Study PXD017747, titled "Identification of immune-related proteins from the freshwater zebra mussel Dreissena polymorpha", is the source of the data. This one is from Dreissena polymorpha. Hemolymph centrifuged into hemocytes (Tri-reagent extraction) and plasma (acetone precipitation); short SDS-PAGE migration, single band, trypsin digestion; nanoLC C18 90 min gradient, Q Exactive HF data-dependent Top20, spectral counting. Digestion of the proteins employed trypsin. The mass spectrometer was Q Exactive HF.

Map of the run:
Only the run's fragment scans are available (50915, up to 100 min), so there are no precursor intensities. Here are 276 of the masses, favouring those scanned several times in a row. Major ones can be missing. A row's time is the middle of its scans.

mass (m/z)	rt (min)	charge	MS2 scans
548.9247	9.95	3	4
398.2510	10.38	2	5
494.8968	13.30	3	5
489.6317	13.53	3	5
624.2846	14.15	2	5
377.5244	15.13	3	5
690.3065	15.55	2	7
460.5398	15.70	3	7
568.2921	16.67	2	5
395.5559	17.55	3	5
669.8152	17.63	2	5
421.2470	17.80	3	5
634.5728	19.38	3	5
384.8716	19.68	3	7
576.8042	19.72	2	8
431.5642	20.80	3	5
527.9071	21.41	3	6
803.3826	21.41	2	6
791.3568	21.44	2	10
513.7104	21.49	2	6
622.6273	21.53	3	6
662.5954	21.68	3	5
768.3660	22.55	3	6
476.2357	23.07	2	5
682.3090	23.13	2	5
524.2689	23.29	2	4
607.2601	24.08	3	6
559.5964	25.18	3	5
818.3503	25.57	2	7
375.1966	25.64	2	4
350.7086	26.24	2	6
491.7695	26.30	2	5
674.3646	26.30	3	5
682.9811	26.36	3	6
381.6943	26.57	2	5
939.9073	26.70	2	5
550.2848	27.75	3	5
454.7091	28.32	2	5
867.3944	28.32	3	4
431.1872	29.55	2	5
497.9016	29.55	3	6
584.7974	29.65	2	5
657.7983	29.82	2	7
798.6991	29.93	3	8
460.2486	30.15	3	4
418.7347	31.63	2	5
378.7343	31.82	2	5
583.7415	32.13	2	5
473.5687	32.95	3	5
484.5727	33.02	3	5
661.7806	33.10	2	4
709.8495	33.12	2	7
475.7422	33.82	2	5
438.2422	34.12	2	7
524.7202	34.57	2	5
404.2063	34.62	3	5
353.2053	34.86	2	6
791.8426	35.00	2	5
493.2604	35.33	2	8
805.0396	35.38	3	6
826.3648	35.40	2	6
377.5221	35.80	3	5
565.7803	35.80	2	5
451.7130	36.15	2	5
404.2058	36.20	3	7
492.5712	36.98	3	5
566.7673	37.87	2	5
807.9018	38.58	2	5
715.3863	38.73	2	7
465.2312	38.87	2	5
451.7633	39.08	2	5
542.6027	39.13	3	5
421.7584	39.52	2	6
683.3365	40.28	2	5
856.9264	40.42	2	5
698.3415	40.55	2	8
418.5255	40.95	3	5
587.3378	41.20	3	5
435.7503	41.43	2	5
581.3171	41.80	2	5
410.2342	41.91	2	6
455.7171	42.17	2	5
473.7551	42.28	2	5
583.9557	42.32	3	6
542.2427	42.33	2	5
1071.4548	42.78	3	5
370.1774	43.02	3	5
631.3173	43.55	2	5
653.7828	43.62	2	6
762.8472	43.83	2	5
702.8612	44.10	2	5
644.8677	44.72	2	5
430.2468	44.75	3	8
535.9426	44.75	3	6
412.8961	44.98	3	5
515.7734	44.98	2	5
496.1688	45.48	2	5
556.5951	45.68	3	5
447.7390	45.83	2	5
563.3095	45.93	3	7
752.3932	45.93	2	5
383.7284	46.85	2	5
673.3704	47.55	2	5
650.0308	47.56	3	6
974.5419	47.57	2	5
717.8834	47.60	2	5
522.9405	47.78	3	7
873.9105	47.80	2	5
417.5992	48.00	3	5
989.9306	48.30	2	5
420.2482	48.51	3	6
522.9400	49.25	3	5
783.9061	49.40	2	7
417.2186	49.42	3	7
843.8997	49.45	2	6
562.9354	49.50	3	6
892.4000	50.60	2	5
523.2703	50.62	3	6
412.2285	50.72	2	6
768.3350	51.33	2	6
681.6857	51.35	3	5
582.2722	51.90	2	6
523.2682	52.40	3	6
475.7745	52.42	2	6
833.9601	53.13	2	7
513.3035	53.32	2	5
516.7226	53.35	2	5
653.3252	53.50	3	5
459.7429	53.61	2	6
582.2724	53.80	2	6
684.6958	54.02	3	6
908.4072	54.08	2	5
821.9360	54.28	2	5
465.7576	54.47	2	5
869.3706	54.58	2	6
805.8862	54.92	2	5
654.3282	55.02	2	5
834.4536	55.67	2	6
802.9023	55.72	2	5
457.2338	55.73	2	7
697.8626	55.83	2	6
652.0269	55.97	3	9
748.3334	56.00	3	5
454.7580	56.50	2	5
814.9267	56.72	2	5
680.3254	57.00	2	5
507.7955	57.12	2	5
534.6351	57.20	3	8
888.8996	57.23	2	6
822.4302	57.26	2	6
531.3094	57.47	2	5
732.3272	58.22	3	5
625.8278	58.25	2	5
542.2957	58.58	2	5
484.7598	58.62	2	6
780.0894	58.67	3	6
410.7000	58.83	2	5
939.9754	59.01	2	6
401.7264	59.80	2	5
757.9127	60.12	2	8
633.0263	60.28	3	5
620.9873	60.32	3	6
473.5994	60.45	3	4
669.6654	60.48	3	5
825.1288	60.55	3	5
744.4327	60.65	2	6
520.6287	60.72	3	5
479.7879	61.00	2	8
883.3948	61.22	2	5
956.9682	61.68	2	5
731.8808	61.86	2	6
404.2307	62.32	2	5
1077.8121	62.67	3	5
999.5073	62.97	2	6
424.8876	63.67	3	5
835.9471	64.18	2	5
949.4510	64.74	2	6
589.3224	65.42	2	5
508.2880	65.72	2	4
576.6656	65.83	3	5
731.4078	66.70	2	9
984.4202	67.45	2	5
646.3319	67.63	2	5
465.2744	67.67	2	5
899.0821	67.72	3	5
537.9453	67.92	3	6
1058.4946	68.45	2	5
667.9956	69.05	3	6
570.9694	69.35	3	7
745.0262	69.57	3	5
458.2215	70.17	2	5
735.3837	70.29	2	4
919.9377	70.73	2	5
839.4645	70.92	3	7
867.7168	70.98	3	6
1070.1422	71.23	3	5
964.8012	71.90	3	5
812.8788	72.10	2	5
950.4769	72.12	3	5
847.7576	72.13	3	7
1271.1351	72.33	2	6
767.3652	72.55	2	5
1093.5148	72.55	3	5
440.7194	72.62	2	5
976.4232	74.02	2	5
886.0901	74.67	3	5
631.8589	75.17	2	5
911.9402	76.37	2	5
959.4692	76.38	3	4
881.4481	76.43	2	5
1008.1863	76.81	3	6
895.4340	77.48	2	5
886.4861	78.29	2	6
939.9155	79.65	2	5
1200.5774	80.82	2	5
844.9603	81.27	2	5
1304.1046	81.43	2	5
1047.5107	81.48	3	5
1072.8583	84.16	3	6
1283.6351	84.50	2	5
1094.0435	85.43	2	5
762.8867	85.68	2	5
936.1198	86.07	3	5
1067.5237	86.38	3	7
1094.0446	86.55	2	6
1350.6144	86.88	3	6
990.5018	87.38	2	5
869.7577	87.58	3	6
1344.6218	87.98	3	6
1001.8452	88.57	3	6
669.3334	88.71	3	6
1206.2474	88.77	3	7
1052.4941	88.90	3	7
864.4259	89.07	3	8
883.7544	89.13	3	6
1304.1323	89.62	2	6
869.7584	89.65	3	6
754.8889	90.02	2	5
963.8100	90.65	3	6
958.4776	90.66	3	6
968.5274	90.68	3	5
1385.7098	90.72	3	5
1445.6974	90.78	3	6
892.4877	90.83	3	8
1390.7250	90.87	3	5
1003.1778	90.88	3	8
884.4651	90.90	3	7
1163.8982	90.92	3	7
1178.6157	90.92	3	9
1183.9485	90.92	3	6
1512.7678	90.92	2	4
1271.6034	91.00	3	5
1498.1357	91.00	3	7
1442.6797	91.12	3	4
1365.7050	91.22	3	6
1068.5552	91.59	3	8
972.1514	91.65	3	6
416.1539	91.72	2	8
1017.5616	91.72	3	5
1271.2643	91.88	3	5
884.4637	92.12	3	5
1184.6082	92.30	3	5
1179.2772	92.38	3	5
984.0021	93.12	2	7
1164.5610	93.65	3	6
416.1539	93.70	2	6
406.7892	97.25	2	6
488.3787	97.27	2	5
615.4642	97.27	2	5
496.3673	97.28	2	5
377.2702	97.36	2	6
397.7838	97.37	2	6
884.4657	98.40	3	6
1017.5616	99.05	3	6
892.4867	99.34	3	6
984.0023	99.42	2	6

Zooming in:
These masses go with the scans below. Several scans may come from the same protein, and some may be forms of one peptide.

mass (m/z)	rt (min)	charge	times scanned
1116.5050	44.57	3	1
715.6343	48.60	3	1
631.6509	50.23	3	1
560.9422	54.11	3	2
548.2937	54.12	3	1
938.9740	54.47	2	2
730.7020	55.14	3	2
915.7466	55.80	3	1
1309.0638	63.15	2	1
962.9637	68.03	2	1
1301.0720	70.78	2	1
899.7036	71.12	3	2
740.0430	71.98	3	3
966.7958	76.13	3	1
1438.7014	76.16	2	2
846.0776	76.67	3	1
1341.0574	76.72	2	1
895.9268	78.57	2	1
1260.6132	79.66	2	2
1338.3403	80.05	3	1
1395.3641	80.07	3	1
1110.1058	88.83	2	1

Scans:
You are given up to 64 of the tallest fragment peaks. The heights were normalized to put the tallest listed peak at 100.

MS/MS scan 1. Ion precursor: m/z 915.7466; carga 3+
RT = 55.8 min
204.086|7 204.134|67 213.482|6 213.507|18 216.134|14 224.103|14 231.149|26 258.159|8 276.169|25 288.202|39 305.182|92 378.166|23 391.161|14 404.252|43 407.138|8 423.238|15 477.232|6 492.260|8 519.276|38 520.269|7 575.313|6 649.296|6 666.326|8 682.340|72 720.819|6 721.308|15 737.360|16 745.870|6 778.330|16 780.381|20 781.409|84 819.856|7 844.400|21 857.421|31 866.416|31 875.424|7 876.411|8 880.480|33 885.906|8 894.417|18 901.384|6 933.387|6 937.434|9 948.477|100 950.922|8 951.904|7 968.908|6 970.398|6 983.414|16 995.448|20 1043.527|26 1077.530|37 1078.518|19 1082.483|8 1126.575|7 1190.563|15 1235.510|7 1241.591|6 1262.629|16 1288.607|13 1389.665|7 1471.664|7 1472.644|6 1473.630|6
Best match: KFFNEAEESKDDDM(+15.99)YVVYDVTGK
How sure: secure
Fragment matches: 204.134 = y2, 216.134 = int SK, 258.159 = b2-H2O, 276.169 = b2, 305.182 = y3, 378.166 = int VYD, 391.161 = int FNE, 404.252 = y4, 423.238 = b3, 477.232 = int VVYD, 519.276 = y5, 649.296 = b5-NH3, 666.326 = b5, 682.340 = y6, 720.819 = b12(2+), 737.360 = b6, 778.330 = b13(2+), 781.409 = y7, 866.416 = b7, 880.480 = y8, 894.417 = parent-CH4SO(3+), 933.387 = b15(2+), 995.448 = b8, 1043.527 = y9, 1082.483 = b9, 1126.575 = y10-CH4SO, 1190.563 = y10, 1471.664 = y13-CH4SO

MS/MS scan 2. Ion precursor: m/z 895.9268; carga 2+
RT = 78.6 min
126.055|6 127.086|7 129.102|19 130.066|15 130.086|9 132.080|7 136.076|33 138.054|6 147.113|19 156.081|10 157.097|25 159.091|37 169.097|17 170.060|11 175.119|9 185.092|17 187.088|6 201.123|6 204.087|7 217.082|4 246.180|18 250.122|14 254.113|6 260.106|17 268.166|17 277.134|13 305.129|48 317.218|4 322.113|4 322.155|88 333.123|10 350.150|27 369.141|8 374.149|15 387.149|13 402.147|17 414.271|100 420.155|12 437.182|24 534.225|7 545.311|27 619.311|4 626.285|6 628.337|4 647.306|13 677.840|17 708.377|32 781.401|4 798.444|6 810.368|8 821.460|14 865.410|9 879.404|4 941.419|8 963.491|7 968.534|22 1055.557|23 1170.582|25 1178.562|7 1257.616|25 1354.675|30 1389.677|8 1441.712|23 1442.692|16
Best match: WYSPSN(+0.98)SFIYMPAVK
How sure: secure
Fragment matches: 129.102 = y1-H2O, 130.086 = y1-NH3, 136.076 = imm(Y), 147.113 = y1, 157.097 = int SP-CO, 159.091 = imm(W), 169.097 = int PA, 185.092 = int SP, 246.180 = y2, 268.166 = int PAV, 317.218 = y3, 322.155 = a2, 350.150 = b2, 387.149 = int SPSN(+0.98), 414.271 = y4, 437.182 = b3, 545.311 = y5, 647.306 = int PSN(+0.98)SFI, 677.840 = y12(2+), 708.377 = y6, 821.460 = y7, 968.534 = y8, 1055.557 = y9, 1170.582 = y10, 1257.616 = y11, 1354.675 = y12, 1441.712 = y13

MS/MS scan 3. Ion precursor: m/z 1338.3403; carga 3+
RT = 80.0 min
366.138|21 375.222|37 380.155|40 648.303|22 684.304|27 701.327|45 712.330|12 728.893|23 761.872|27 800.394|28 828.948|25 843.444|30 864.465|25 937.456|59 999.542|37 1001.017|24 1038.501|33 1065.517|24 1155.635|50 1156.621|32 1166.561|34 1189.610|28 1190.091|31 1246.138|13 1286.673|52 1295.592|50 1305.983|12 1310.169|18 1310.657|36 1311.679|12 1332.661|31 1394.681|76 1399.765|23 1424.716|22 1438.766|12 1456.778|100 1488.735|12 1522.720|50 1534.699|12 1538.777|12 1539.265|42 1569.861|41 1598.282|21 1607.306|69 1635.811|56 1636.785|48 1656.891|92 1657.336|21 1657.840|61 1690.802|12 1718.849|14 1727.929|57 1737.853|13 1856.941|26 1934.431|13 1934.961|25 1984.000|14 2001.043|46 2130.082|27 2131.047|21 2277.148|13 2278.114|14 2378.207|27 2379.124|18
Best match: VMAGDNLVHTQEVQITFEGSEASLGLMGVRPEEILDK
How sure: secure
Fragment matches: 375.222 = y3, 648.303 = b12(2+), 684.304 = b7-NH3, 701.327 = b7, 728.893 = y13(2+), 761.872 = b14(2+), 800.394 = b8, 828.948 = y15(2+), 843.444 = y7, 864.465 = y16(2+), 937.456 = b9, 999.542 = y8, 1001.017 = y19(2+), 1038.501 = b10, 1155.635 = y10, 1166.561 = b11, 1246.138 = y23(2+), 1286.673 = y11, 1295.592 = b12, 1310.169 = y24(2+), 1332.661 = parent-NH3(3+), 1394.681 = b13, 1399.765 = y12, 1438.766 = y13-H2O, 1456.778 = y13, 1522.720 = b14, 1538.777 = y28(2+), 1569.861 = y14, 1598.282 = y29-H2O(2+), 1607.306 = y29(2+), 1635.811 = b15, 1656.891 = y15, 1718.849 = b16-H2O, 1727.929 = y16, 1984.000 = y19-NH3, 2001.043 = y19, 2130.082 = y20, 2277.148 = y21, 2378.207 = y22

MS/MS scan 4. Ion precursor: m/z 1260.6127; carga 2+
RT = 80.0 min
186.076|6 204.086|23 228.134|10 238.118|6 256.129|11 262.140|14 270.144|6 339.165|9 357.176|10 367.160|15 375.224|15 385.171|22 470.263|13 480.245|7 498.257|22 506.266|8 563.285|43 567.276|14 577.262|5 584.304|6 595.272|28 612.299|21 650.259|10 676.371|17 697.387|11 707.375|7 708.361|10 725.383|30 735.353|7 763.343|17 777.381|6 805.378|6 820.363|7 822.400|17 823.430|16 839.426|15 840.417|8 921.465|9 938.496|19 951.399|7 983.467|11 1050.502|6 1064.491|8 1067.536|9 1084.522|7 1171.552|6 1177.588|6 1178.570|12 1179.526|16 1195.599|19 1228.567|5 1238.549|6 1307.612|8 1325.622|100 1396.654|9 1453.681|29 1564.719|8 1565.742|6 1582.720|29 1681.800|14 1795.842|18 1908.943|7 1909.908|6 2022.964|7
Best match: PGTELNLNVEGAPGSTC(+57.02)FIGMLDK
How sure: secure
Fragment matches: 228.134 = a3, 238.118 = b3-H2O, 256.129 = b3, 262.140 = y2, 357.176 = a4, 367.160 = b4-H2O, 375.224 = y3, 385.171 = b4, 470.263 = a5, 480.245 = b5-H2O, 498.257 = b5, 506.266 = y4, 563.285 = y5, 584.304 = a6, 595.272 = b6-NH3, 612.299 = b6, 650.259 = int PGSTC(+57.02)F, 676.371 = y6, 697.387 = a7, 707.375 = b7-H2O, 708.361 = b7-NH3, 725.383 = b7, 822.400 = b8-NH3, 839.426 = b8, 921.465 = b9-NH3, 938.496 = b9, 983.467 = y8, 1050.502 = b10-NH3, 1067.536 = b10, 1084.522 = y9, 1171.552 = y10, 1177.588 = b12-H2O, 1178.570 = b12-NH3, 1195.599 = b12, 1228.567 = y11, 1307.612 = y12-H2O, 1325.622 = y12, 1396.654 = y13, 1453.681 = y14, 1564.719 = y15-H2O, 1582.720 = y15, 1681.800 = y16, 1795.842 = y17, 2022.964 = y19

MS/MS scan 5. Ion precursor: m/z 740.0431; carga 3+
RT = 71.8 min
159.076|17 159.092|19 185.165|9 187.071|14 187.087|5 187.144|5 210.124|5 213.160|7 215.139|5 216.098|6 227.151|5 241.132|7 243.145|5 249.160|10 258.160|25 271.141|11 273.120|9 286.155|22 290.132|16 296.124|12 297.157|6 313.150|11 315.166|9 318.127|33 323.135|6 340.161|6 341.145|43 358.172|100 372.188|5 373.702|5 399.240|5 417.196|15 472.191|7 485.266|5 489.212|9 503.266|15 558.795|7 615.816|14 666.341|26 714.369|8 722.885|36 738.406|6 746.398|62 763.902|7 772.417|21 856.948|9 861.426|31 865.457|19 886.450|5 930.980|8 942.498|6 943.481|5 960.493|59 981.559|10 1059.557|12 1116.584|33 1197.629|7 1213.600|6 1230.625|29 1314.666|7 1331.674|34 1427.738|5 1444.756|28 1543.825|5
Best match: DAK(+43.01)MWVLTNGVVDSRPC(+57.02)VK
How sure: probable
Fragment matches: 159.076 = a2, 159.092 = imm(W), 185.165 = int VL-CO, 187.071 = b2, 187.144 = int LT-CO, 213.160 = int VL, 215.139 = int LT, 216.098 = int TN, 243.145 = int AK(+43.01), 258.160 = int WV-CO, 271.141 = int NGV, 273.120 = int TNG, 286.155 = int WV, 290.132 = int MW-CO, 318.127 = int MW, 340.161 = b3-H2O, 341.145 = b3-NH3, 358.172 = b3, 372.188 = int TNGV, 373.702 = y6(2+), 399.240 = int WVL, 417.196 = int MWV, 489.212 = b4, 503.266 = y4, 558.795 = y10(2+), 615.816 = y11(2+), 666.341 = y12(2+), 714.369 = y13-NH3(2+), 722.885 = y13(2+), 746.398 = y6, 763.902 = y14-NH3(2+), 772.417 = y14(2+), 856.948 = y15-NH3(2+), 861.426 = y7, 865.457 = y15(2+), 930.980 = y16(2+), 960.493 = y8, 1059.557 = y9, 1116.584 = y10, 1213.600 = y11-NH3, 1230.625 = y11, 1331.674 = y12, 1427.738 = y13-NH3, 1444.756 = y13, 1543.825 = y14

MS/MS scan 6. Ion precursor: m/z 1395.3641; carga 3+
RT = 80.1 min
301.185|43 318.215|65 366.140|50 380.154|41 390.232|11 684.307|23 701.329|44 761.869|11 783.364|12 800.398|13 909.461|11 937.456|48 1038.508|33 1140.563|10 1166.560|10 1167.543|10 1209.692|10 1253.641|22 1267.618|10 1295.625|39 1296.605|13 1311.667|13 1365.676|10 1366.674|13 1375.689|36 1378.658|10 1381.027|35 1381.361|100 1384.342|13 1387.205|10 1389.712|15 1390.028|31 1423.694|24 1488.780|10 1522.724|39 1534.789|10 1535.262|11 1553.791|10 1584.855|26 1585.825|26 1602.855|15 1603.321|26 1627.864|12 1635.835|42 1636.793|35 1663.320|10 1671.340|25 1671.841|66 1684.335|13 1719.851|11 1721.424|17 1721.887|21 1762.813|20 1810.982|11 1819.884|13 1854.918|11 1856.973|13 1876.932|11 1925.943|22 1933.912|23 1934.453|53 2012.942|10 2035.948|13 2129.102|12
Best match: VMAGDNLVHTQEVQITFEGSEASLGLMGVRPEEILDK(+43.01)K
How sure: outside chance
Fragment matches: 301.185 = y2-NH3, 318.215 = y2, 684.307 = b7-NH3, 701.329 = b7, 761.869 = b14(2+), 783.364 = b8-NH3, 800.398 = b8, 909.461 = a9, 937.456 = b9, 1038.508 = b10, 1166.560 = b11, 1267.618 = a12, 1295.625 = b12, 1387.205 = y25-NH3(2+), 1389.712 = parent-NH3(3+), 1522.724 = b14, 1627.864 = y14, 1635.835 = b15, 1684.335 = y30-NH3(2+), 1719.851 = b16-NH3, 1810.982 = y16-NH3, 1819.884 = b34(2+), 2012.942 = b18

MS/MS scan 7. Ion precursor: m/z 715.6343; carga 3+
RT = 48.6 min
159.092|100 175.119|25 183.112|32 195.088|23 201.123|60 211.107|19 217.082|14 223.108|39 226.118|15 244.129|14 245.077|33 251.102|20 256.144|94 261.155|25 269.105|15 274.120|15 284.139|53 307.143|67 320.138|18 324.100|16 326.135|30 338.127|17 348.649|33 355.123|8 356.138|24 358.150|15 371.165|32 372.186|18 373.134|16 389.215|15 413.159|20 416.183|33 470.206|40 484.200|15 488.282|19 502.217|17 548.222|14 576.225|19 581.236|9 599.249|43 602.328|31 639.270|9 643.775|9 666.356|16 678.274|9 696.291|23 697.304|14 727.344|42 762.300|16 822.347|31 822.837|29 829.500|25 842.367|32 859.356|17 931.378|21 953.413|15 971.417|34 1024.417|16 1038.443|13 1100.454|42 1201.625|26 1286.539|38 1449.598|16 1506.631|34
Best match: PWSMHGYWEEDKEYC(+57.02)K
How sure: secure
Fragment matches: 159.092 = imm(W), 195.088 = int HG, 217.082 = int ED-CO, 244.129 = int DK, 245.077 = int ED, 256.144 = a2, 269.105 = int MH, 274.120 = int WS, 284.139 = b2, 307.143 = y2, 320.138 = b5(2+), 324.100 = int YC(+57.02), 338.127 = int SMH-H2O, 348.649 = b6(2+), 356.138 = int SMH, 358.150 = int HGY, 413.159 = int SMHG, 470.206 = y3, 484.200 = b4-H2O, 502.217 = b4, 581.236 = y4-H2O, 599.249 = y4, 639.270 = b5, 643.775 = y9(2+), 678.274 = b6-H2O, 696.291 = b6, 727.344 = y5, 822.347 = y12(2+), 842.367 = y6, 859.356 = b7, 931.378 = y14(2+), 971.417 = y7, 1024.417 = y15(2+), 1100.454 = y8, 1286.539 = y9, 1449.598 = y10, 1506.631 = y11

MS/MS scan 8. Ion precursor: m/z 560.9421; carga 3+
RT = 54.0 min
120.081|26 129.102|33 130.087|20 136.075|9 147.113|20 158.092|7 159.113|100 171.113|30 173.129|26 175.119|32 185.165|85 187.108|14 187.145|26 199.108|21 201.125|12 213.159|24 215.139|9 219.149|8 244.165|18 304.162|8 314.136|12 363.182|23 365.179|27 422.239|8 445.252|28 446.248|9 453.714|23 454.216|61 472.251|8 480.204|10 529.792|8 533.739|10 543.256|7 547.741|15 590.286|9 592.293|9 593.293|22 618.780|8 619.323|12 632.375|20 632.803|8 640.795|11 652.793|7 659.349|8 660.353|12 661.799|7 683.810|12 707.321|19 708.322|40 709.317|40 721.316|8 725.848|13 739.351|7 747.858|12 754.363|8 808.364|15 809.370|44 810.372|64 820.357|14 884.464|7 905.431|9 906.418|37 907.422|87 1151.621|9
Best match: SVTLLGENNQITPEK, carrying a calcium ion in place of two protons (+37.947 Da) at an undetermined site
How sure: uncertain
Fragment matches: 129.102 = y1-H2O, 130.087 = y1-NH3, 147.113 = y1, 159.113 = a2, 187.108 = b2, 640.795 = y11(2+), 739.351 = y13-NH3(2+), 747.858 = y13(2+)

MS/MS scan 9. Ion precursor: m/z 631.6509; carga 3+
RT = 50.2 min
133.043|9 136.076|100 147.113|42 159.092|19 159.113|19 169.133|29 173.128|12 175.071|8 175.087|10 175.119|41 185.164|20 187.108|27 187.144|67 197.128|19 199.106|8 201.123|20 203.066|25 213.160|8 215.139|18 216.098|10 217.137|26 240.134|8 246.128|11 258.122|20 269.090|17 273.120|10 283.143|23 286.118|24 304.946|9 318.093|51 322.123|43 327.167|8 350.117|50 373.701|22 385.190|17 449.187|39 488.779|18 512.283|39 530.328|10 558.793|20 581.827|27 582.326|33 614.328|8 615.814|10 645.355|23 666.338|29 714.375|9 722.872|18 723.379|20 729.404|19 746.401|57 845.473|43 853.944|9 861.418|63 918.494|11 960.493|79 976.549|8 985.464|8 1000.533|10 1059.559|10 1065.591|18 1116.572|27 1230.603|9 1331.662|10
Relative to scan 5, this peptide measures about 325.18 Da lighter. Shared peaks include that scan's y9, y10, y10(2+), y11, y11(2+), y12, y12(2+) and y13(2+).
Best match: M(+15.99)W(+15.99)VLTNGVVDSRPC(+57.02)VK
How sure: probable
Fragment matches: 133.043 = imm(C(cam)), 147.113 = y1, 159.092 = imm(W), 273.120 = int TNG, 286.118 = b2-CH4SO, 322.123 = a2, 350.117 = b2, 373.701 = y6(2+), 449.187 = b3, 558.793 = y10(2+), 615.814 = y11(2+), 666.338 = y12(2+), 714.375 = y13-NH3(2+), 722.872 = y13(2+), 723.379 = y13(2+) 13C, 746.401 = y6, 861.418 = y7, 960.493 = y8, 1059.559 = y9, 1116.572 = y10, 1230.603 = y11, 1331.662 = y12

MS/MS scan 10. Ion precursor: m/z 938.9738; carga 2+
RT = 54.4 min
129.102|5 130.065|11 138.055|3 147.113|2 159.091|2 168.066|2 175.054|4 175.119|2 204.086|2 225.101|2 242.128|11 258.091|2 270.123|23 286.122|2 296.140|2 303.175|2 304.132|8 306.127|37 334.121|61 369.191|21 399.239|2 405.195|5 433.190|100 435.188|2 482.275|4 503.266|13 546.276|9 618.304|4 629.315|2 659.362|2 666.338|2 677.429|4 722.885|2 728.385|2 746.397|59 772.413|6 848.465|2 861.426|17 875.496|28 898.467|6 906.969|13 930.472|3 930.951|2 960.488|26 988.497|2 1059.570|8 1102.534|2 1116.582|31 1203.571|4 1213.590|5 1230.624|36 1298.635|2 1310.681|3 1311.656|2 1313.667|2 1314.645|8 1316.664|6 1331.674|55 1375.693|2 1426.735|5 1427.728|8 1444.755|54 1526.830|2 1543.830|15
Relative to scan 9, the neutral mass is about 16.00 Da lighter. The peaks in common include that scan's y7, y8, y9, y10, y11, y12, y12(2+) and y13(2+). Moved by the same mass: scan 9's b2 to 334.121, b3 to 433.190.
Best match: M(+15.99)WVLTNGVVDSRPC(+57.02)VK
How sure: secure
Fragment matches: 129.102 = y1-H2O, 147.113 = y1, 159.091 = imm(W), 258.091 = int PC(+57.02), 270.123 = b2-CH4SO, 306.127 = a2, 334.121 = b2, 369.191 = b3-CH4SO, 399.239 = int WVL, 405.195 = a3, 433.190 = b3, 482.275 = b4-CH4SO, 503.266 = y4, 546.276 = b4, 629.315 = b5-H2O, 659.362 = y5, 666.338 = y12(2+), 722.885 = y13(2+), 728.385 = y6-H2O, 746.397 = y6, 772.413 = y14(2+), 861.426 = y7, 906.969 = parent-CH4SO(2+), 930.472 = parent-NH3(2+), 960.488 = y8, 1059.570 = y9, 1116.582 = y10, 1213.590 = y11-NH3, 1230.624 = y11, 1310.681 = b12-CH4SO, 1313.667 = y12-H2O, 1314.645 = y12-NH3, 1331.674 = y12, 1426.735 = y13-H2O, 1427.728 = y13-NH3, 1444.755 = y13, 1543.830 = y14

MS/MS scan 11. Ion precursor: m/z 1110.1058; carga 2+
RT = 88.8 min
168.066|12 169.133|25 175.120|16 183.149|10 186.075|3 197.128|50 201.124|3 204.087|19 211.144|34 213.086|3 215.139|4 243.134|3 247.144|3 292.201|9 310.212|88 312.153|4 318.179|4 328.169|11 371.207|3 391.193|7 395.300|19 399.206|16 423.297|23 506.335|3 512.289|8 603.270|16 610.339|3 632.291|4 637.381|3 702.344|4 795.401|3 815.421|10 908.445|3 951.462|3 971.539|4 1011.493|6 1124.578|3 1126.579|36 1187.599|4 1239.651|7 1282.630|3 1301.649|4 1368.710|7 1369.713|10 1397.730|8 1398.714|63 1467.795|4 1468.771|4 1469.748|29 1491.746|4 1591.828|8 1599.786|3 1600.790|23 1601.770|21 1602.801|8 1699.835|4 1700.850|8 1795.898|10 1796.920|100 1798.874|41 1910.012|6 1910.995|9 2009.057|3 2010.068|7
Best match: IPVLPVMAPNSQ(+0.98)LLLYYMR
How sure: favoured
Next best: IPVLPVMAPN(+0.98)SQLLLYYMR [outside chance]
The peaks do not settle the modification site.
Fragment matches for the first candidate: 169.133 = int PV-CO, 175.120 = y1, 183.149 = a2, 197.128 = int PV, 211.144 = b2, 215.139 = int Q(+0.98)L-CO, 243.134 = int Q(+0.98)L, 292.201 = b3-H2O, 310.212 = b3, 328.169 = int PVM, 395.300 = a4, 399.206 = int PVMA, 423.297 = b4, 506.335 = int PVLPV, 632.291 = y4, 971.539 = y7, 1187.599 = y9, 1301.649 = y10, 1398.714 = y11, 1469.748 = y12, 1600.790 = y13, 1699.835 = y14, 1796.920 = y15, 1910.012 = y16, 2009.057 = y17, 2010.068 = y17 13C

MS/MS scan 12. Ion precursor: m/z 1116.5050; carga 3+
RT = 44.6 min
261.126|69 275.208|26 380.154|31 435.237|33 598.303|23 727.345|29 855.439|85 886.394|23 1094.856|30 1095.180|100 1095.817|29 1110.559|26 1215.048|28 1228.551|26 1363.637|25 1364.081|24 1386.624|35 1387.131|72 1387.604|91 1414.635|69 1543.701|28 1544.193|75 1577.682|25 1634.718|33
Best match: LM(+15.99)SQVSNAARPWSMHGYWEEDKEYC(+57.02)KK at M+1
How sure: uncertain
Next best: LM(+15.99)SQVSN(+0.98)AARPWSMHGYWEEDKEYC(+57.02)KK [uncertain]; LM(+15.99)SQ(+0.98)VSNAARPWSMHGYWEEDKEYC(+57.02)KK [outside chance]
The 1 Da shift has two readings: isotope or deamidation.
Fragment matches for the first candidate: 261.126 = b2, 275.208 = y2, 435.237 = y3, 598.303 = y4, 727.345 = y5, 855.439 = y6, 886.394 = y13(2+), 1215.048 = y18(2+), 1228.551 = y9, 1386.624 = y22(2+), 1387.131 = y22(2+) 13C, 1414.635 = y10, 1543.701 = y25(2+), 1544.193 = y25(2+) 13C, 1577.682 = y11, 1634.718 = y12

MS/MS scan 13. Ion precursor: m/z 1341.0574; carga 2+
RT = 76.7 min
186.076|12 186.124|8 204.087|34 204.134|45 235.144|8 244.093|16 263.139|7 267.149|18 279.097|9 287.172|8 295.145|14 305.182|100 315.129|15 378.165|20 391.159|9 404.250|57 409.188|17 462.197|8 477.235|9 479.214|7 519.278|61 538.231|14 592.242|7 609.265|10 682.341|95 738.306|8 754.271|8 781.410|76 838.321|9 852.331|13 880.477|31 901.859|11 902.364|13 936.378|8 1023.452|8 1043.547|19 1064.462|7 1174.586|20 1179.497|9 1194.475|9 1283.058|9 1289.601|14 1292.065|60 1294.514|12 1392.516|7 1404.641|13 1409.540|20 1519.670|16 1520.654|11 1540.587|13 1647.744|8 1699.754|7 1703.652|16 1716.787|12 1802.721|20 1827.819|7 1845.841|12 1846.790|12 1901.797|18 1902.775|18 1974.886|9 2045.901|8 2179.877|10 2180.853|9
Against scan 1, this peptide measures about 64.12 Da lighter. Recurring here: that scan's y2, y3, y4, y5, y6, y7, y8 and y9.
Best match: FFNEAEES(+79.97)KDDDMYVVYDVTGK
How sure: secure
Fragment matches: 186.124 = y2-H2O, 204.134 = y2, 235.144 = int YV-CO, 244.093 = int NE, 263.139 = int YV, 267.149 = a2, 279.097 = int YD, 287.172 = y3-H2O, 295.145 = b2, 305.182 = y3, 315.129 = int NEA, 378.165 = int VYD, 391.159 = int FNE, 404.250 = y4, 409.188 = b3, 462.197 = int FNEA, 477.235 = int VVYD, 479.214 = int YDVT, 519.278 = y5, 538.231 = b4, 592.242 = b5-NH3, 609.265 = b5, 682.341 = y6, 738.306 = b6, 754.271 = b12(2+), 781.410 = y7, 852.331 = b14-H3PO4(2+), 880.477 = y8, 901.859 = b15-H3PO4(2+), 902.364 = b15-H3PO4(2+) 13C, 936.378 = b8-H3PO4, 1023.452 = y18-H3PO4(2+), 1043.547 = y9, 1064.462 = b9-H3PO4, 1174.586 = y10, 1179.497 = b10-H3PO4, 1289.601 = y11, 1292.065 = parent-H3PO4(2+), 1294.514 = b11-H3PO4, 1392.516 = b11, 1404.641 = y12, 1409.540 = b12-H3PO4, 1519.670 = y13, 1540.587 = b13-H3PO4, 1647.744 = y14, 1703.652 = b14-H3PO4, 1716.787 = y15-H3PO4, 1802.721 = b15-H3PO4, 1845.841 = y16-H3PO4, 1901.797 = b16-H3PO4, 1974.886 = y17-H3PO4, 2045.901 = y18-H3PO4, 2179.877 = b18-H3PO4

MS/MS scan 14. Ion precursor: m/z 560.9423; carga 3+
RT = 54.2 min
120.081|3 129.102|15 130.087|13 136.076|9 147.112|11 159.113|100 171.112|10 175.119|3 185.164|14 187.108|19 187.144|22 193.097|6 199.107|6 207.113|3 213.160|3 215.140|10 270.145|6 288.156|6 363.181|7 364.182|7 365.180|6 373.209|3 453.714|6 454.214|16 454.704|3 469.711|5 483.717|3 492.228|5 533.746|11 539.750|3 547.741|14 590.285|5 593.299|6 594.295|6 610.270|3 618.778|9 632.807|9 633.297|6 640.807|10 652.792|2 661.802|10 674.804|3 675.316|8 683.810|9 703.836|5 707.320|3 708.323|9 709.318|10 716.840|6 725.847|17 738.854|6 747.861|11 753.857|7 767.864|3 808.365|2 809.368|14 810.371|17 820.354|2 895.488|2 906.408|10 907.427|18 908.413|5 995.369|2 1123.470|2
Best match: SVTLLGENNQITPEK, carrying a potassium ion in place of a proton (+37.956 Da) at an undetermined site
How sure: outside chance
Fragment matches: 129.102 = y1-H2O, 130.087 = y1-NH3, 147.112 = y1, 159.113 = a2, 187.108 = b2, 270.145 = b3-H2O, 288.156 = b3, 373.209 = y3, 640.807 = y11(2+), 738.854 = y13-H2O(2+), 747.861 = y13(2+)

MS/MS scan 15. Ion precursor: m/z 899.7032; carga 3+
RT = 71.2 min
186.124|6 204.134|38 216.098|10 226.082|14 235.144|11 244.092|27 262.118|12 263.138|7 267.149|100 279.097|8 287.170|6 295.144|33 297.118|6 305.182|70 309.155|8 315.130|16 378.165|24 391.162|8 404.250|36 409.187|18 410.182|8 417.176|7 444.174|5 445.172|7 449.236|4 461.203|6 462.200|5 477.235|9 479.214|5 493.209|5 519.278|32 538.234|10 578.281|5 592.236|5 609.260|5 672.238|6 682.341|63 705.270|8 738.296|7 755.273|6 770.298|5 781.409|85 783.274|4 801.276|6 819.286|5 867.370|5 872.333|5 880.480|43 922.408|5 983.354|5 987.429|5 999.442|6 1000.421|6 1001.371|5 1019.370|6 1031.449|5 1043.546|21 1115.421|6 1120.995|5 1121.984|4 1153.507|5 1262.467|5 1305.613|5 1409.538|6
Compared with scan 13, the neutral mass is about 15.99 Da heavier. Shared peaks include scan 13's y2, y3, y4, y5, y6, y7, y8 and y9. Moved by the same mass: scan 13's y11 to 1305.613.
Best match: FFNEAEES(+79.97)KDDDM(+15.99)YVVYDVTGK
How sure: favoured
Fragment matches: 186.124 = y2-H2O, 204.134 = y2, 216.098 = int NE-CO, 226.082 = int NE-H2O, 235.144 = int YV-CO, 244.092 = int NE, 262.118 = int FN, 263.138 = int YV, 267.149 = a2, 279.097 = int YD, 287.170 = y3-H2O, 295.144 = b2, 297.118 = int NEA-H2O, 305.182 = y3, 315.130 = int NEA, 378.165 = int VYD, 391.162 = int FNE, 404.250 = y4, 409.187 = b3, 444.174 = int NEAE, 462.200 = int FNEA, 477.235 = int VVYD, 479.214 = int YDVT, 519.278 = y5, 538.234 = b4, 592.236 = b5-NH3, 682.341 = y6, 781.409 = y7, 880.480 = y8, 1031.449 = y18-H3PO4(2+), 1043.546 = y9, 1305.613 = y11, 1409.538 = b12-H3PO4

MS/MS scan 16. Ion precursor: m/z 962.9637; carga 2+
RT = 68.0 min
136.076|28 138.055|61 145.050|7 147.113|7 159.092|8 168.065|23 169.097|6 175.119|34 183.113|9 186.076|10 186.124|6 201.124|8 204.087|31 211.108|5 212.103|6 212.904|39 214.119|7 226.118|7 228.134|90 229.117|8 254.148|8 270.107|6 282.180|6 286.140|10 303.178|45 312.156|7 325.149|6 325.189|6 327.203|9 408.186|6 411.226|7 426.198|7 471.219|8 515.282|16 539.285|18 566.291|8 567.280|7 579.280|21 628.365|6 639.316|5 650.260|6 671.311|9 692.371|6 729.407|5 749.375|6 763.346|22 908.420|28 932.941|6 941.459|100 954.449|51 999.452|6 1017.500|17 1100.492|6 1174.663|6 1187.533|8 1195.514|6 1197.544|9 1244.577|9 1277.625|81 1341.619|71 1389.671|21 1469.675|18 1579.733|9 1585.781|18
Best match: LNVEGAPGSTC(+57.02)FIGM(+15.99)LDK
How sure: secure
Fragment matches: 147.113 = y1, 211.108 = b2-NH3, 226.118 = int GAP, 228.134 = b2, 286.140 = int VEG, 327.203 = b3, 515.282 = y5-CH4SO, 566.291 = b6-H2O, 567.280 = b6-NH3, 579.280 = y5, 628.365 = y6-CH4SO, 639.316 = y12-CH4SO(2+), 650.260 = int PGSTC(+57.02)F, 671.311 = y12(2+), 692.371 = y6, 954.449 = parent-NH3(2+), 1187.533 = y10, 1277.625 = y12-CH4SO, 1341.619 = y12, 1469.675 = y14

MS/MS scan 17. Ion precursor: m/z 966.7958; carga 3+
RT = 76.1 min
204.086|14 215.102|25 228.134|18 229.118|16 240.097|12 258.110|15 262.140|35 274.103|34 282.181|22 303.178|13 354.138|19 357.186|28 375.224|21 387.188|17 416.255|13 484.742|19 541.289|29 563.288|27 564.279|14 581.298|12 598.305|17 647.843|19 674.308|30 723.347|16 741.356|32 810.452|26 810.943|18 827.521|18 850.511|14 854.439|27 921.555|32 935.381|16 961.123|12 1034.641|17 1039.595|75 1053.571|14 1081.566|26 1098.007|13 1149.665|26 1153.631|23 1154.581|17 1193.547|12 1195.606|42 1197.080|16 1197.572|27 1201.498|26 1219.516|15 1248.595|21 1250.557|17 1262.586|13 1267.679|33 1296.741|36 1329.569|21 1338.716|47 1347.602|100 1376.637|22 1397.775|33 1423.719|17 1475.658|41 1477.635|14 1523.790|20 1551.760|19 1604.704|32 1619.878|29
Best match: none found

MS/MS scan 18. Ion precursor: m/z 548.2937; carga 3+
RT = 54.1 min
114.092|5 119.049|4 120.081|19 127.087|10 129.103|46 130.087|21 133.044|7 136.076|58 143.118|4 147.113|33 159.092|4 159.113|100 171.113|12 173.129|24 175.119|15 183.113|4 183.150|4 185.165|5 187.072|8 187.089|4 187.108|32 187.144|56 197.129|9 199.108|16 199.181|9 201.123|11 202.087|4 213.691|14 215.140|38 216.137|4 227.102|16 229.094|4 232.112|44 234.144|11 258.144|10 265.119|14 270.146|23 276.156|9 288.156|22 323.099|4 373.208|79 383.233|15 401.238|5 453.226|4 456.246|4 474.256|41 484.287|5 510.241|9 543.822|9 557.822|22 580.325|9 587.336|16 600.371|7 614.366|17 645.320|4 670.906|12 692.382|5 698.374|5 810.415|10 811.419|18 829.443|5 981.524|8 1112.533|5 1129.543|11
Best match: SVTLLGENNQITPEK
How sure: secure
Fragment matches: 129.103 = y1-H2O, 130.087 = y1-NH3, 143.118 = int LG-CO, 147.113 = y1, 159.113 = a2, 171.113 = int LG, 173.129 = int VT-CO, 183.113 = int VT-H2O, 187.072 = int GE, 187.108 = b2, 187.144 = int TL-CO, 197.129 = int TL-H2O, 199.108 = int TP, 201.123 = int VT, 215.140 = int TL, 227.102 = int PE, 229.094 = int NN, 258.144 = y2-H2O, 270.146 = b3-H2O, 276.156 = y2, 288.156 = b3, 373.208 = y3, 383.233 = b4-H2O, 401.238 = b4, 456.246 = y4-H2O, 474.256 = y4, 587.336 = y5, 698.374 = y6-NH3, 829.443 = y7, 1112.533 = y10-NH3, 1129.543 = y10

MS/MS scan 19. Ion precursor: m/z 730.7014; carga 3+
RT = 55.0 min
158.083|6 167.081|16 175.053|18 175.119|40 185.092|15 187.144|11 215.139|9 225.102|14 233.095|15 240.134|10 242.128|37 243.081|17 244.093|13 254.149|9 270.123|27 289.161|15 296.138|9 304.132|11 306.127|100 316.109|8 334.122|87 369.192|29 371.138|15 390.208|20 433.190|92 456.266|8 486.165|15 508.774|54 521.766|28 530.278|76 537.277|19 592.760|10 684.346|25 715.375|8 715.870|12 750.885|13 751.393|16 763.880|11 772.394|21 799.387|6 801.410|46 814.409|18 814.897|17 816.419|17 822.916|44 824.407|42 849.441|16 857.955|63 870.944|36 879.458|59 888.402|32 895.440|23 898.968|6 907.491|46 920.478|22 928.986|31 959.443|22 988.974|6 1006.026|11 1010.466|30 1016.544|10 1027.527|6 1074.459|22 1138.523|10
Relative to scan 10, this peptide measures about 313.15 Da heavier. Shared peaks include scan 10's b2 and b3. Moved by the same mass, divided by the ion's charge: scan 10's y4 to 816.419 (y6 here), y12(2+) to 822.916 (y14(2+) here), y13(2+) to 879.458 (y15(2+) here), y14(2+) to 928.986 (y16(2+) here).
Best match: M(+15.99)WVLTNGVVDSRPC(+57.02)VK(+43.01)NR
How sure: favoured
Next best: MW(+15.99)VLTNGVVDSRPC(+57.02)VK(+43.01)NR [outside chance]
The peaks do not settle the modification site.
Fragment matches for the first candidate: 175.119 = y1, 187.144 = int LT-CO, 215.139 = int LT, 270.123 = b2-CH4SO, 289.161 = y2, 306.127 = a2, 316.109 = b2-H2O, 334.122 = b2, 369.192 = b3-CH4SO, 433.190 = b3, 521.766 = y8-NH3(2+), 530.278 = y8(2+), 715.375 = y12(2+), 715.870 = y12(2+) 13C, 763.880 = y13-NH3(2+), 772.394 = y13(2+), 799.387 = y6-NH3, 814.409 = y14-NH3(2+), 816.419 = y6, 822.916 = y14(2+), 870.944 = y15-NH3(2+), 879.458 = y15(2+), 920.478 = y16-NH3(2+), 928.986 = y16(2+)

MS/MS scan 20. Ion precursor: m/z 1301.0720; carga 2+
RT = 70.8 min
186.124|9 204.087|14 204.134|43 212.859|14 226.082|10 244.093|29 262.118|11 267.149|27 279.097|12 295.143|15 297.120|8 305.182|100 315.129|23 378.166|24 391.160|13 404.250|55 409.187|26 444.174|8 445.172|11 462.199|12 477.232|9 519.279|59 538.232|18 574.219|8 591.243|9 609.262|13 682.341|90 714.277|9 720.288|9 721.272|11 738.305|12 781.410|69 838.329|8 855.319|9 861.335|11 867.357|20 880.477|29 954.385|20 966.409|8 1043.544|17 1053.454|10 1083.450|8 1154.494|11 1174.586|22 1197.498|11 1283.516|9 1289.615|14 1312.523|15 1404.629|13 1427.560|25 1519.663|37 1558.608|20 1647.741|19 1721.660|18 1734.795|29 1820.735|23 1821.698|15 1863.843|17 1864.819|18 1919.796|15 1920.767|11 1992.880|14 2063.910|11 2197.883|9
Compared with scan 13, the neutral mass is about 79.97 Da lighter. Shared peaks include that scan's y7, y8, y9, y10, y11, y12, y13 and y14. Shifted by that mass, divided by the ion's charge: scan 13's b11 to 1312.523, b12(2+) to 714.277.
Best match: FFNEAEESKDDDMYVVYDVTGK
How sure: secure
Fragment matches: 186.124 = y2-H2O, 204.134 = y2, 226.082 = int NE-H2O, 244.093 = int NE, 262.118 = int FN, 267.149 = a2, 279.097 = int YD, 295.143 = b2, 297.120 = int NEA-H2O, 305.182 = y3, 315.129 = int NEA, 378.166 = int VYD, 391.160 = int FNE, 404.250 = y4, 409.187 = b3, 444.174 = int NEAE, 462.199 = int FNEA, 477.232 = int VVYD, 519.279 = y5, 538.232 = b4, 609.262 = b5, 682.341 = y6, 714.277 = b12(2+), 720.288 = b6-H2O, 721.272 = b6-NH3, 738.305 = b6, 781.410 = y7, 861.335 = b14(2+), 867.357 = b7, 880.477 = y8, 954.385 = b8, 1043.544 = y9, 1174.586 = y10, 1197.498 = b10, 1289.615 = y11, 1312.523 = b11, 1404.629 = y12, 1427.560 = b12, 1519.663 = y13, 1558.608 = b13, 1647.741 = y14, 1721.660 = b14, 1734.795 = y15, 1820.735 = b15, 1863.843 = y16, 1919.796 = b16, 1992.880 = y17, 2063.910 = y18, 2197.883 = b18

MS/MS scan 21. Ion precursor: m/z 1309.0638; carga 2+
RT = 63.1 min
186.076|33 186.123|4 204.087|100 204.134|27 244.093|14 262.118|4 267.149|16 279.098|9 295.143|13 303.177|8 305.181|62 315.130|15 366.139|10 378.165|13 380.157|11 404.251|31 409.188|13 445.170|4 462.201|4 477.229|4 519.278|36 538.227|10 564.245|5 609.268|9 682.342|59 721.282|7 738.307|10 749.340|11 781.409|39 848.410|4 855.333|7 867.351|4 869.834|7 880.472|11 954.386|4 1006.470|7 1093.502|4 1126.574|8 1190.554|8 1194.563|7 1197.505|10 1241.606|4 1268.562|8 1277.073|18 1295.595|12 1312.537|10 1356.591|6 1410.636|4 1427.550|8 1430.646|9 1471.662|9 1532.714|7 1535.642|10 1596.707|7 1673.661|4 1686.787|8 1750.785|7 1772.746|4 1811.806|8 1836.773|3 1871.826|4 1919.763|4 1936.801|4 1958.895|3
Compared with scan 20, the neutral mass is about 15.98 Da heavier. Recurring here: that scan's b12, y2, y3, y4, y5, y6, y7 and y8. Moved by the same mass: that scan's y13 to 1535.642, y15 to 1750.785.
Best match: FFNEAEESKDDDM(+15.99)YVVYDVTGK
How sure: secure
Fragment matches: 186.123 = y2-H2O, 204.134 = y2, 244.093 = int NE, 262.118 = int FN, 267.149 = a2, 279.098 = int YD, 295.143 = b2, 305.181 = y3, 315.130 = int NEA, 378.165 = int VYD, 404.251 = y4, 409.188 = b3, 462.201 = int FNEA, 519.278 = y5, 538.227 = b4, 609.268 = b5, 682.342 = y6, 721.282 = b6-NH3, 738.307 = b6, 781.409 = y7, 867.351 = b7, 880.472 = y8, 954.386 = b8, 1126.574 = y10-CH4SO, 1197.505 = b10, 1241.606 = y11-CH4SO, 1277.073 = parent-CH4SO(2+), 1312.537 = b11, 1427.550 = b12, 1471.662 = y13-CH4SO, 1535.642 = y13, 1673.661 = b14-CH4SO, 1686.787 = y15-CH4SO, 1750.785 = y15

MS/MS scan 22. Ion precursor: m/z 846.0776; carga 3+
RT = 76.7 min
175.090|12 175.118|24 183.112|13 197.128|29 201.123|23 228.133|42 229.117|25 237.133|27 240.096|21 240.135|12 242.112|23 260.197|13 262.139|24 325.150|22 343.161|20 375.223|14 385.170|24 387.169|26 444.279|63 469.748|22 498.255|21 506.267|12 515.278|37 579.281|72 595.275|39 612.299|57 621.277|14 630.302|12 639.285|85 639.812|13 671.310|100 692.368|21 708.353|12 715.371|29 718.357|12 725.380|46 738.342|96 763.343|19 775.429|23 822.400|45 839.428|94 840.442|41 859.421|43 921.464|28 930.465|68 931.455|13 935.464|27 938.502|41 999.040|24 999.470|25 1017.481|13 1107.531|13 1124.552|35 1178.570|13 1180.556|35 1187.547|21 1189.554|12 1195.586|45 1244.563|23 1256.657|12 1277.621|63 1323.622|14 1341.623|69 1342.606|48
Against scan 4, this peptide measures about 16.00 Da heavier. The peaks in common include scan 4's b5, b6, b7, b8, b9, b12, y2 and y3. Shifted by that mass: scan 4's y5 to 579.281, y6 to 692.368, y8 to 999.470, y10 to 1187.547, y11 to 1244.563.
Best match: PGTELNLNVEGAPGSTC(+57.02)FIGM(+15.99)LDK
How sure: secure
Fragment matches: 201.123 = int VE-CO, 228.133 = a3, 229.117 = int VE, 242.112 = int PGS, 262.139 = y2, 325.150 = int NVE-H2O, 343.161 = int NVE, 375.223 = y3, 385.170 = b4, 498.255 = b5, 515.278 = y5-CH4SO, 579.281 = y5, 595.275 = b6-NH3, 612.299 = b6, 671.310 = y12(2+), 692.368 = y6, 708.353 = b7-NH3, 725.380 = b7, 775.429 = y7-CH4SO, 822.400 = b8-NH3, 839.428 = b8, 921.464 = b9-NH3, 935.464 = y8-CH4SO, 938.502 = b9, 999.470 = y8, 1107.531 = b11-NH3, 1124.552 = b11, 1178.570 = b12-NH3, 1187.547 = y10, 1195.586 = b12, 1244.563 = y11, 1277.621 = y12-CH4SO, 1323.622 = y12-H2O, 1341.623 = y12

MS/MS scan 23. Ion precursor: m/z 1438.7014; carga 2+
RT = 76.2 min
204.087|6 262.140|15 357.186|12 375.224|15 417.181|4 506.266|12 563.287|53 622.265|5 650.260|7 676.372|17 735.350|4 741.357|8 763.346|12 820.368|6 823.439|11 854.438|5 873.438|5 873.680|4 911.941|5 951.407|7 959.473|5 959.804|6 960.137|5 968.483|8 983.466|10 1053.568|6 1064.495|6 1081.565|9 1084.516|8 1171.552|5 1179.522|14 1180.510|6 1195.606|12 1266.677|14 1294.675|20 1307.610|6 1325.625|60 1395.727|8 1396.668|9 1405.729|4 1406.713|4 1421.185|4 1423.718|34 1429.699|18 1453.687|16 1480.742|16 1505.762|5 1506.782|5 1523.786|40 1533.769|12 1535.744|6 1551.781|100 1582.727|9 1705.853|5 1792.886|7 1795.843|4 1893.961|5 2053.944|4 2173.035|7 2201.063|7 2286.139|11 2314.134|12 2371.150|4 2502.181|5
Compared with scan 4, this peptide measures about 356.18 Da heavier. Recurring here: scan 4's y8, y9, y10, y12, y13, y14, y15 and y17. Moved by the same mass: scan 4's b4 to 741.357 (b7 here), b5 to 854.438 (b8 here), b6 to 968.483 (b9 here), b7 to 1081.565 (b10 here), b8 to 1195.606 (b11 here).
Best match: EARPGTELNLNVEGAPGSTC(+57.02)FIGMLDK
How sure: secure
Fragment matches: 262.140 = y2, 357.186 = b3, 375.224 = y3, 417.181 = int GMLD, 506.266 = y4, 563.287 = y5, 650.260 = int PGSTC(+57.02)F, 676.372 = y6, 741.357 = b7, 823.439 = y7, 854.438 = b8, 968.483 = b9, 983.466 = y8, 1053.568 = a10, 1081.565 = b10, 1084.516 = y9, 1171.552 = y10, 1195.606 = b11, 1266.677 = a12, 1294.675 = b12, 1307.610 = y12-H2O, 1325.625 = y12, 1395.727 = a13, 1396.668 = y13, 1423.718 = b13, 1429.699 = parent-H2O(2+), 1453.687 = y14, 1480.742 = b14, 1523.786 = a15, 1533.769 = b15-H2O, 1551.781 = b15, 1582.727 = y15, 1705.853 = b17, 1792.886 = b18, 1795.843 = y17, 2314.134 = b22, 2371.150 = b23, 2502.181 = b24

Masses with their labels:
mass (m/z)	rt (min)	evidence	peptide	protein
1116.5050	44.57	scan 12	LM(+15.99)SQVSNAARPWSMHGYWEEDKEYC(+57.02)KK at M+1 (uncertain)	Alpha-2-macroglobulin (A0A9D4K7I7)
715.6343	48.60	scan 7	PWSMHGYWEEDKEYC(+57.02)K	Alpha-2-macroglobulin (A0A9D4K7I7)
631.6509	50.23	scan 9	M(+15.99)W(+15.99)VLTNGVVDSRPC(+57.02)VK	Alpha-2-macroglobulin (A0A9D4K7I7)
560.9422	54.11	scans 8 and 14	SVTLLGENNQITPEK with a calcium ion in place of two protons (+37.947 Da); the site is not settled (only a guess)	Alpha-2-macroglobulin (A0A9D4K7I7), if the peptide is right
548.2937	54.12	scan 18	SVTLLGENNQITPEK	Alpha-2-macroglobulin (A0A9D4K7I7)
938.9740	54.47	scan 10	M(+15.99)WVLTNGVVDSRPC(+57.02)VK	Alpha-2-macroglobulin (A0A9D4K7I7)
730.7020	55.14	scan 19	M(+15.99)WVLTNGVVDSRPC(+57.02)VK(+43.01)NR (site uncertain)	Alpha-2-macroglobulin (A0A9D4K7I7)
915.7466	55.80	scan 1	KFFNEAEESKDDDM(+15.99)YVVYDVTGK	Alpha-2-macroglobulin (A0A9D4K7I7)
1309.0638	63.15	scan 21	FFNEAEESKDDDM(+15.99)YVVYDVTGK	Alpha-2-macroglobulin (A0A9D4K7I7)
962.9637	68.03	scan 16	LNVEGAPGSTC(+57.02)FIGM(+15.99)LDK	Alpha-2-macroglobulin (A0A9D4K7I7)
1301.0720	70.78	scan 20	FFNEAEESKDDDMYVVYDVTGK	Alpha-2-macroglobulin (A0A9D4K7I7)
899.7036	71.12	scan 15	FFNEAEES(+79.97)KDDDM(+15.99)YVVYDVTGK (uncertain)	Alpha-2-macroglobulin (A0A9D4K7I7), if the peptide is right
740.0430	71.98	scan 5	DAK(+43.01)MWVLTNGVVDSRPC(+57.02)VK	Alpha-2-macroglobulin (A0A9D4K7I7)
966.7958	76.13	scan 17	not assigned	-
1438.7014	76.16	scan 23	EARPGTELNLNVEGAPGSTC(+57.02)FIGMLDK	Alpha-2-macroglobulin (A0A9D4K7I7)
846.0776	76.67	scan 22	PGTELNLNVEGAPGSTC(+57.02)FIGM(+15.99)LDK	Alpha-2-macroglobulin (A0A9D4K7I7)
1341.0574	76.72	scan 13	FFNEAEES(+79.97)KDDDMYVVYDVTGK	Alpha-2-macroglobulin (A0A9D4K7I7)
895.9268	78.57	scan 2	WYSPSN(+0.98)SFIYMPAVK	Alpha-2-macroglobulin (A0A9D4K7I7)
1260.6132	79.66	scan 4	PGTELNLNVEGAPGSTC(+57.02)FIGMLDK	Alpha-2-macroglobulin (A0A9D4K7I7)
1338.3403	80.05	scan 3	VMAGDNLVHTQEVQITFEGSEASLGLMGVRPEEILDK	Alpha-2-macroglobulin (A0A9D4K7I7)
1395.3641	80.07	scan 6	VMAGDNLVHTQEVQITFEGSEASLGLMGVRPEEILDK(+43.01)K (only a guess)	Alpha-2-macroglobulin (A0A9D4K7I7), if the peptide is right
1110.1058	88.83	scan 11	IPVLPVMAPNSQ(+0.98)LLLYYMR (site uncertain)	Alpha-2-macroglobulin (A0A9D4K7I7)

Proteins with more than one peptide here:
- Scans 1, 2, 3, 4, 5, 7, 9, 10, 11, 12, 13, 16, 18, 19, 20, 21, 22 and 23: 14 peptides of Alpha-2-macroglobulin (DPMN_107739, A0A9D4K7I7). These scans cover residues 486-500, 529-565, 662-680, 710-800 and 808-828 of its 1786 residues. Scans 6, 8, 14 and 15 may belong here too.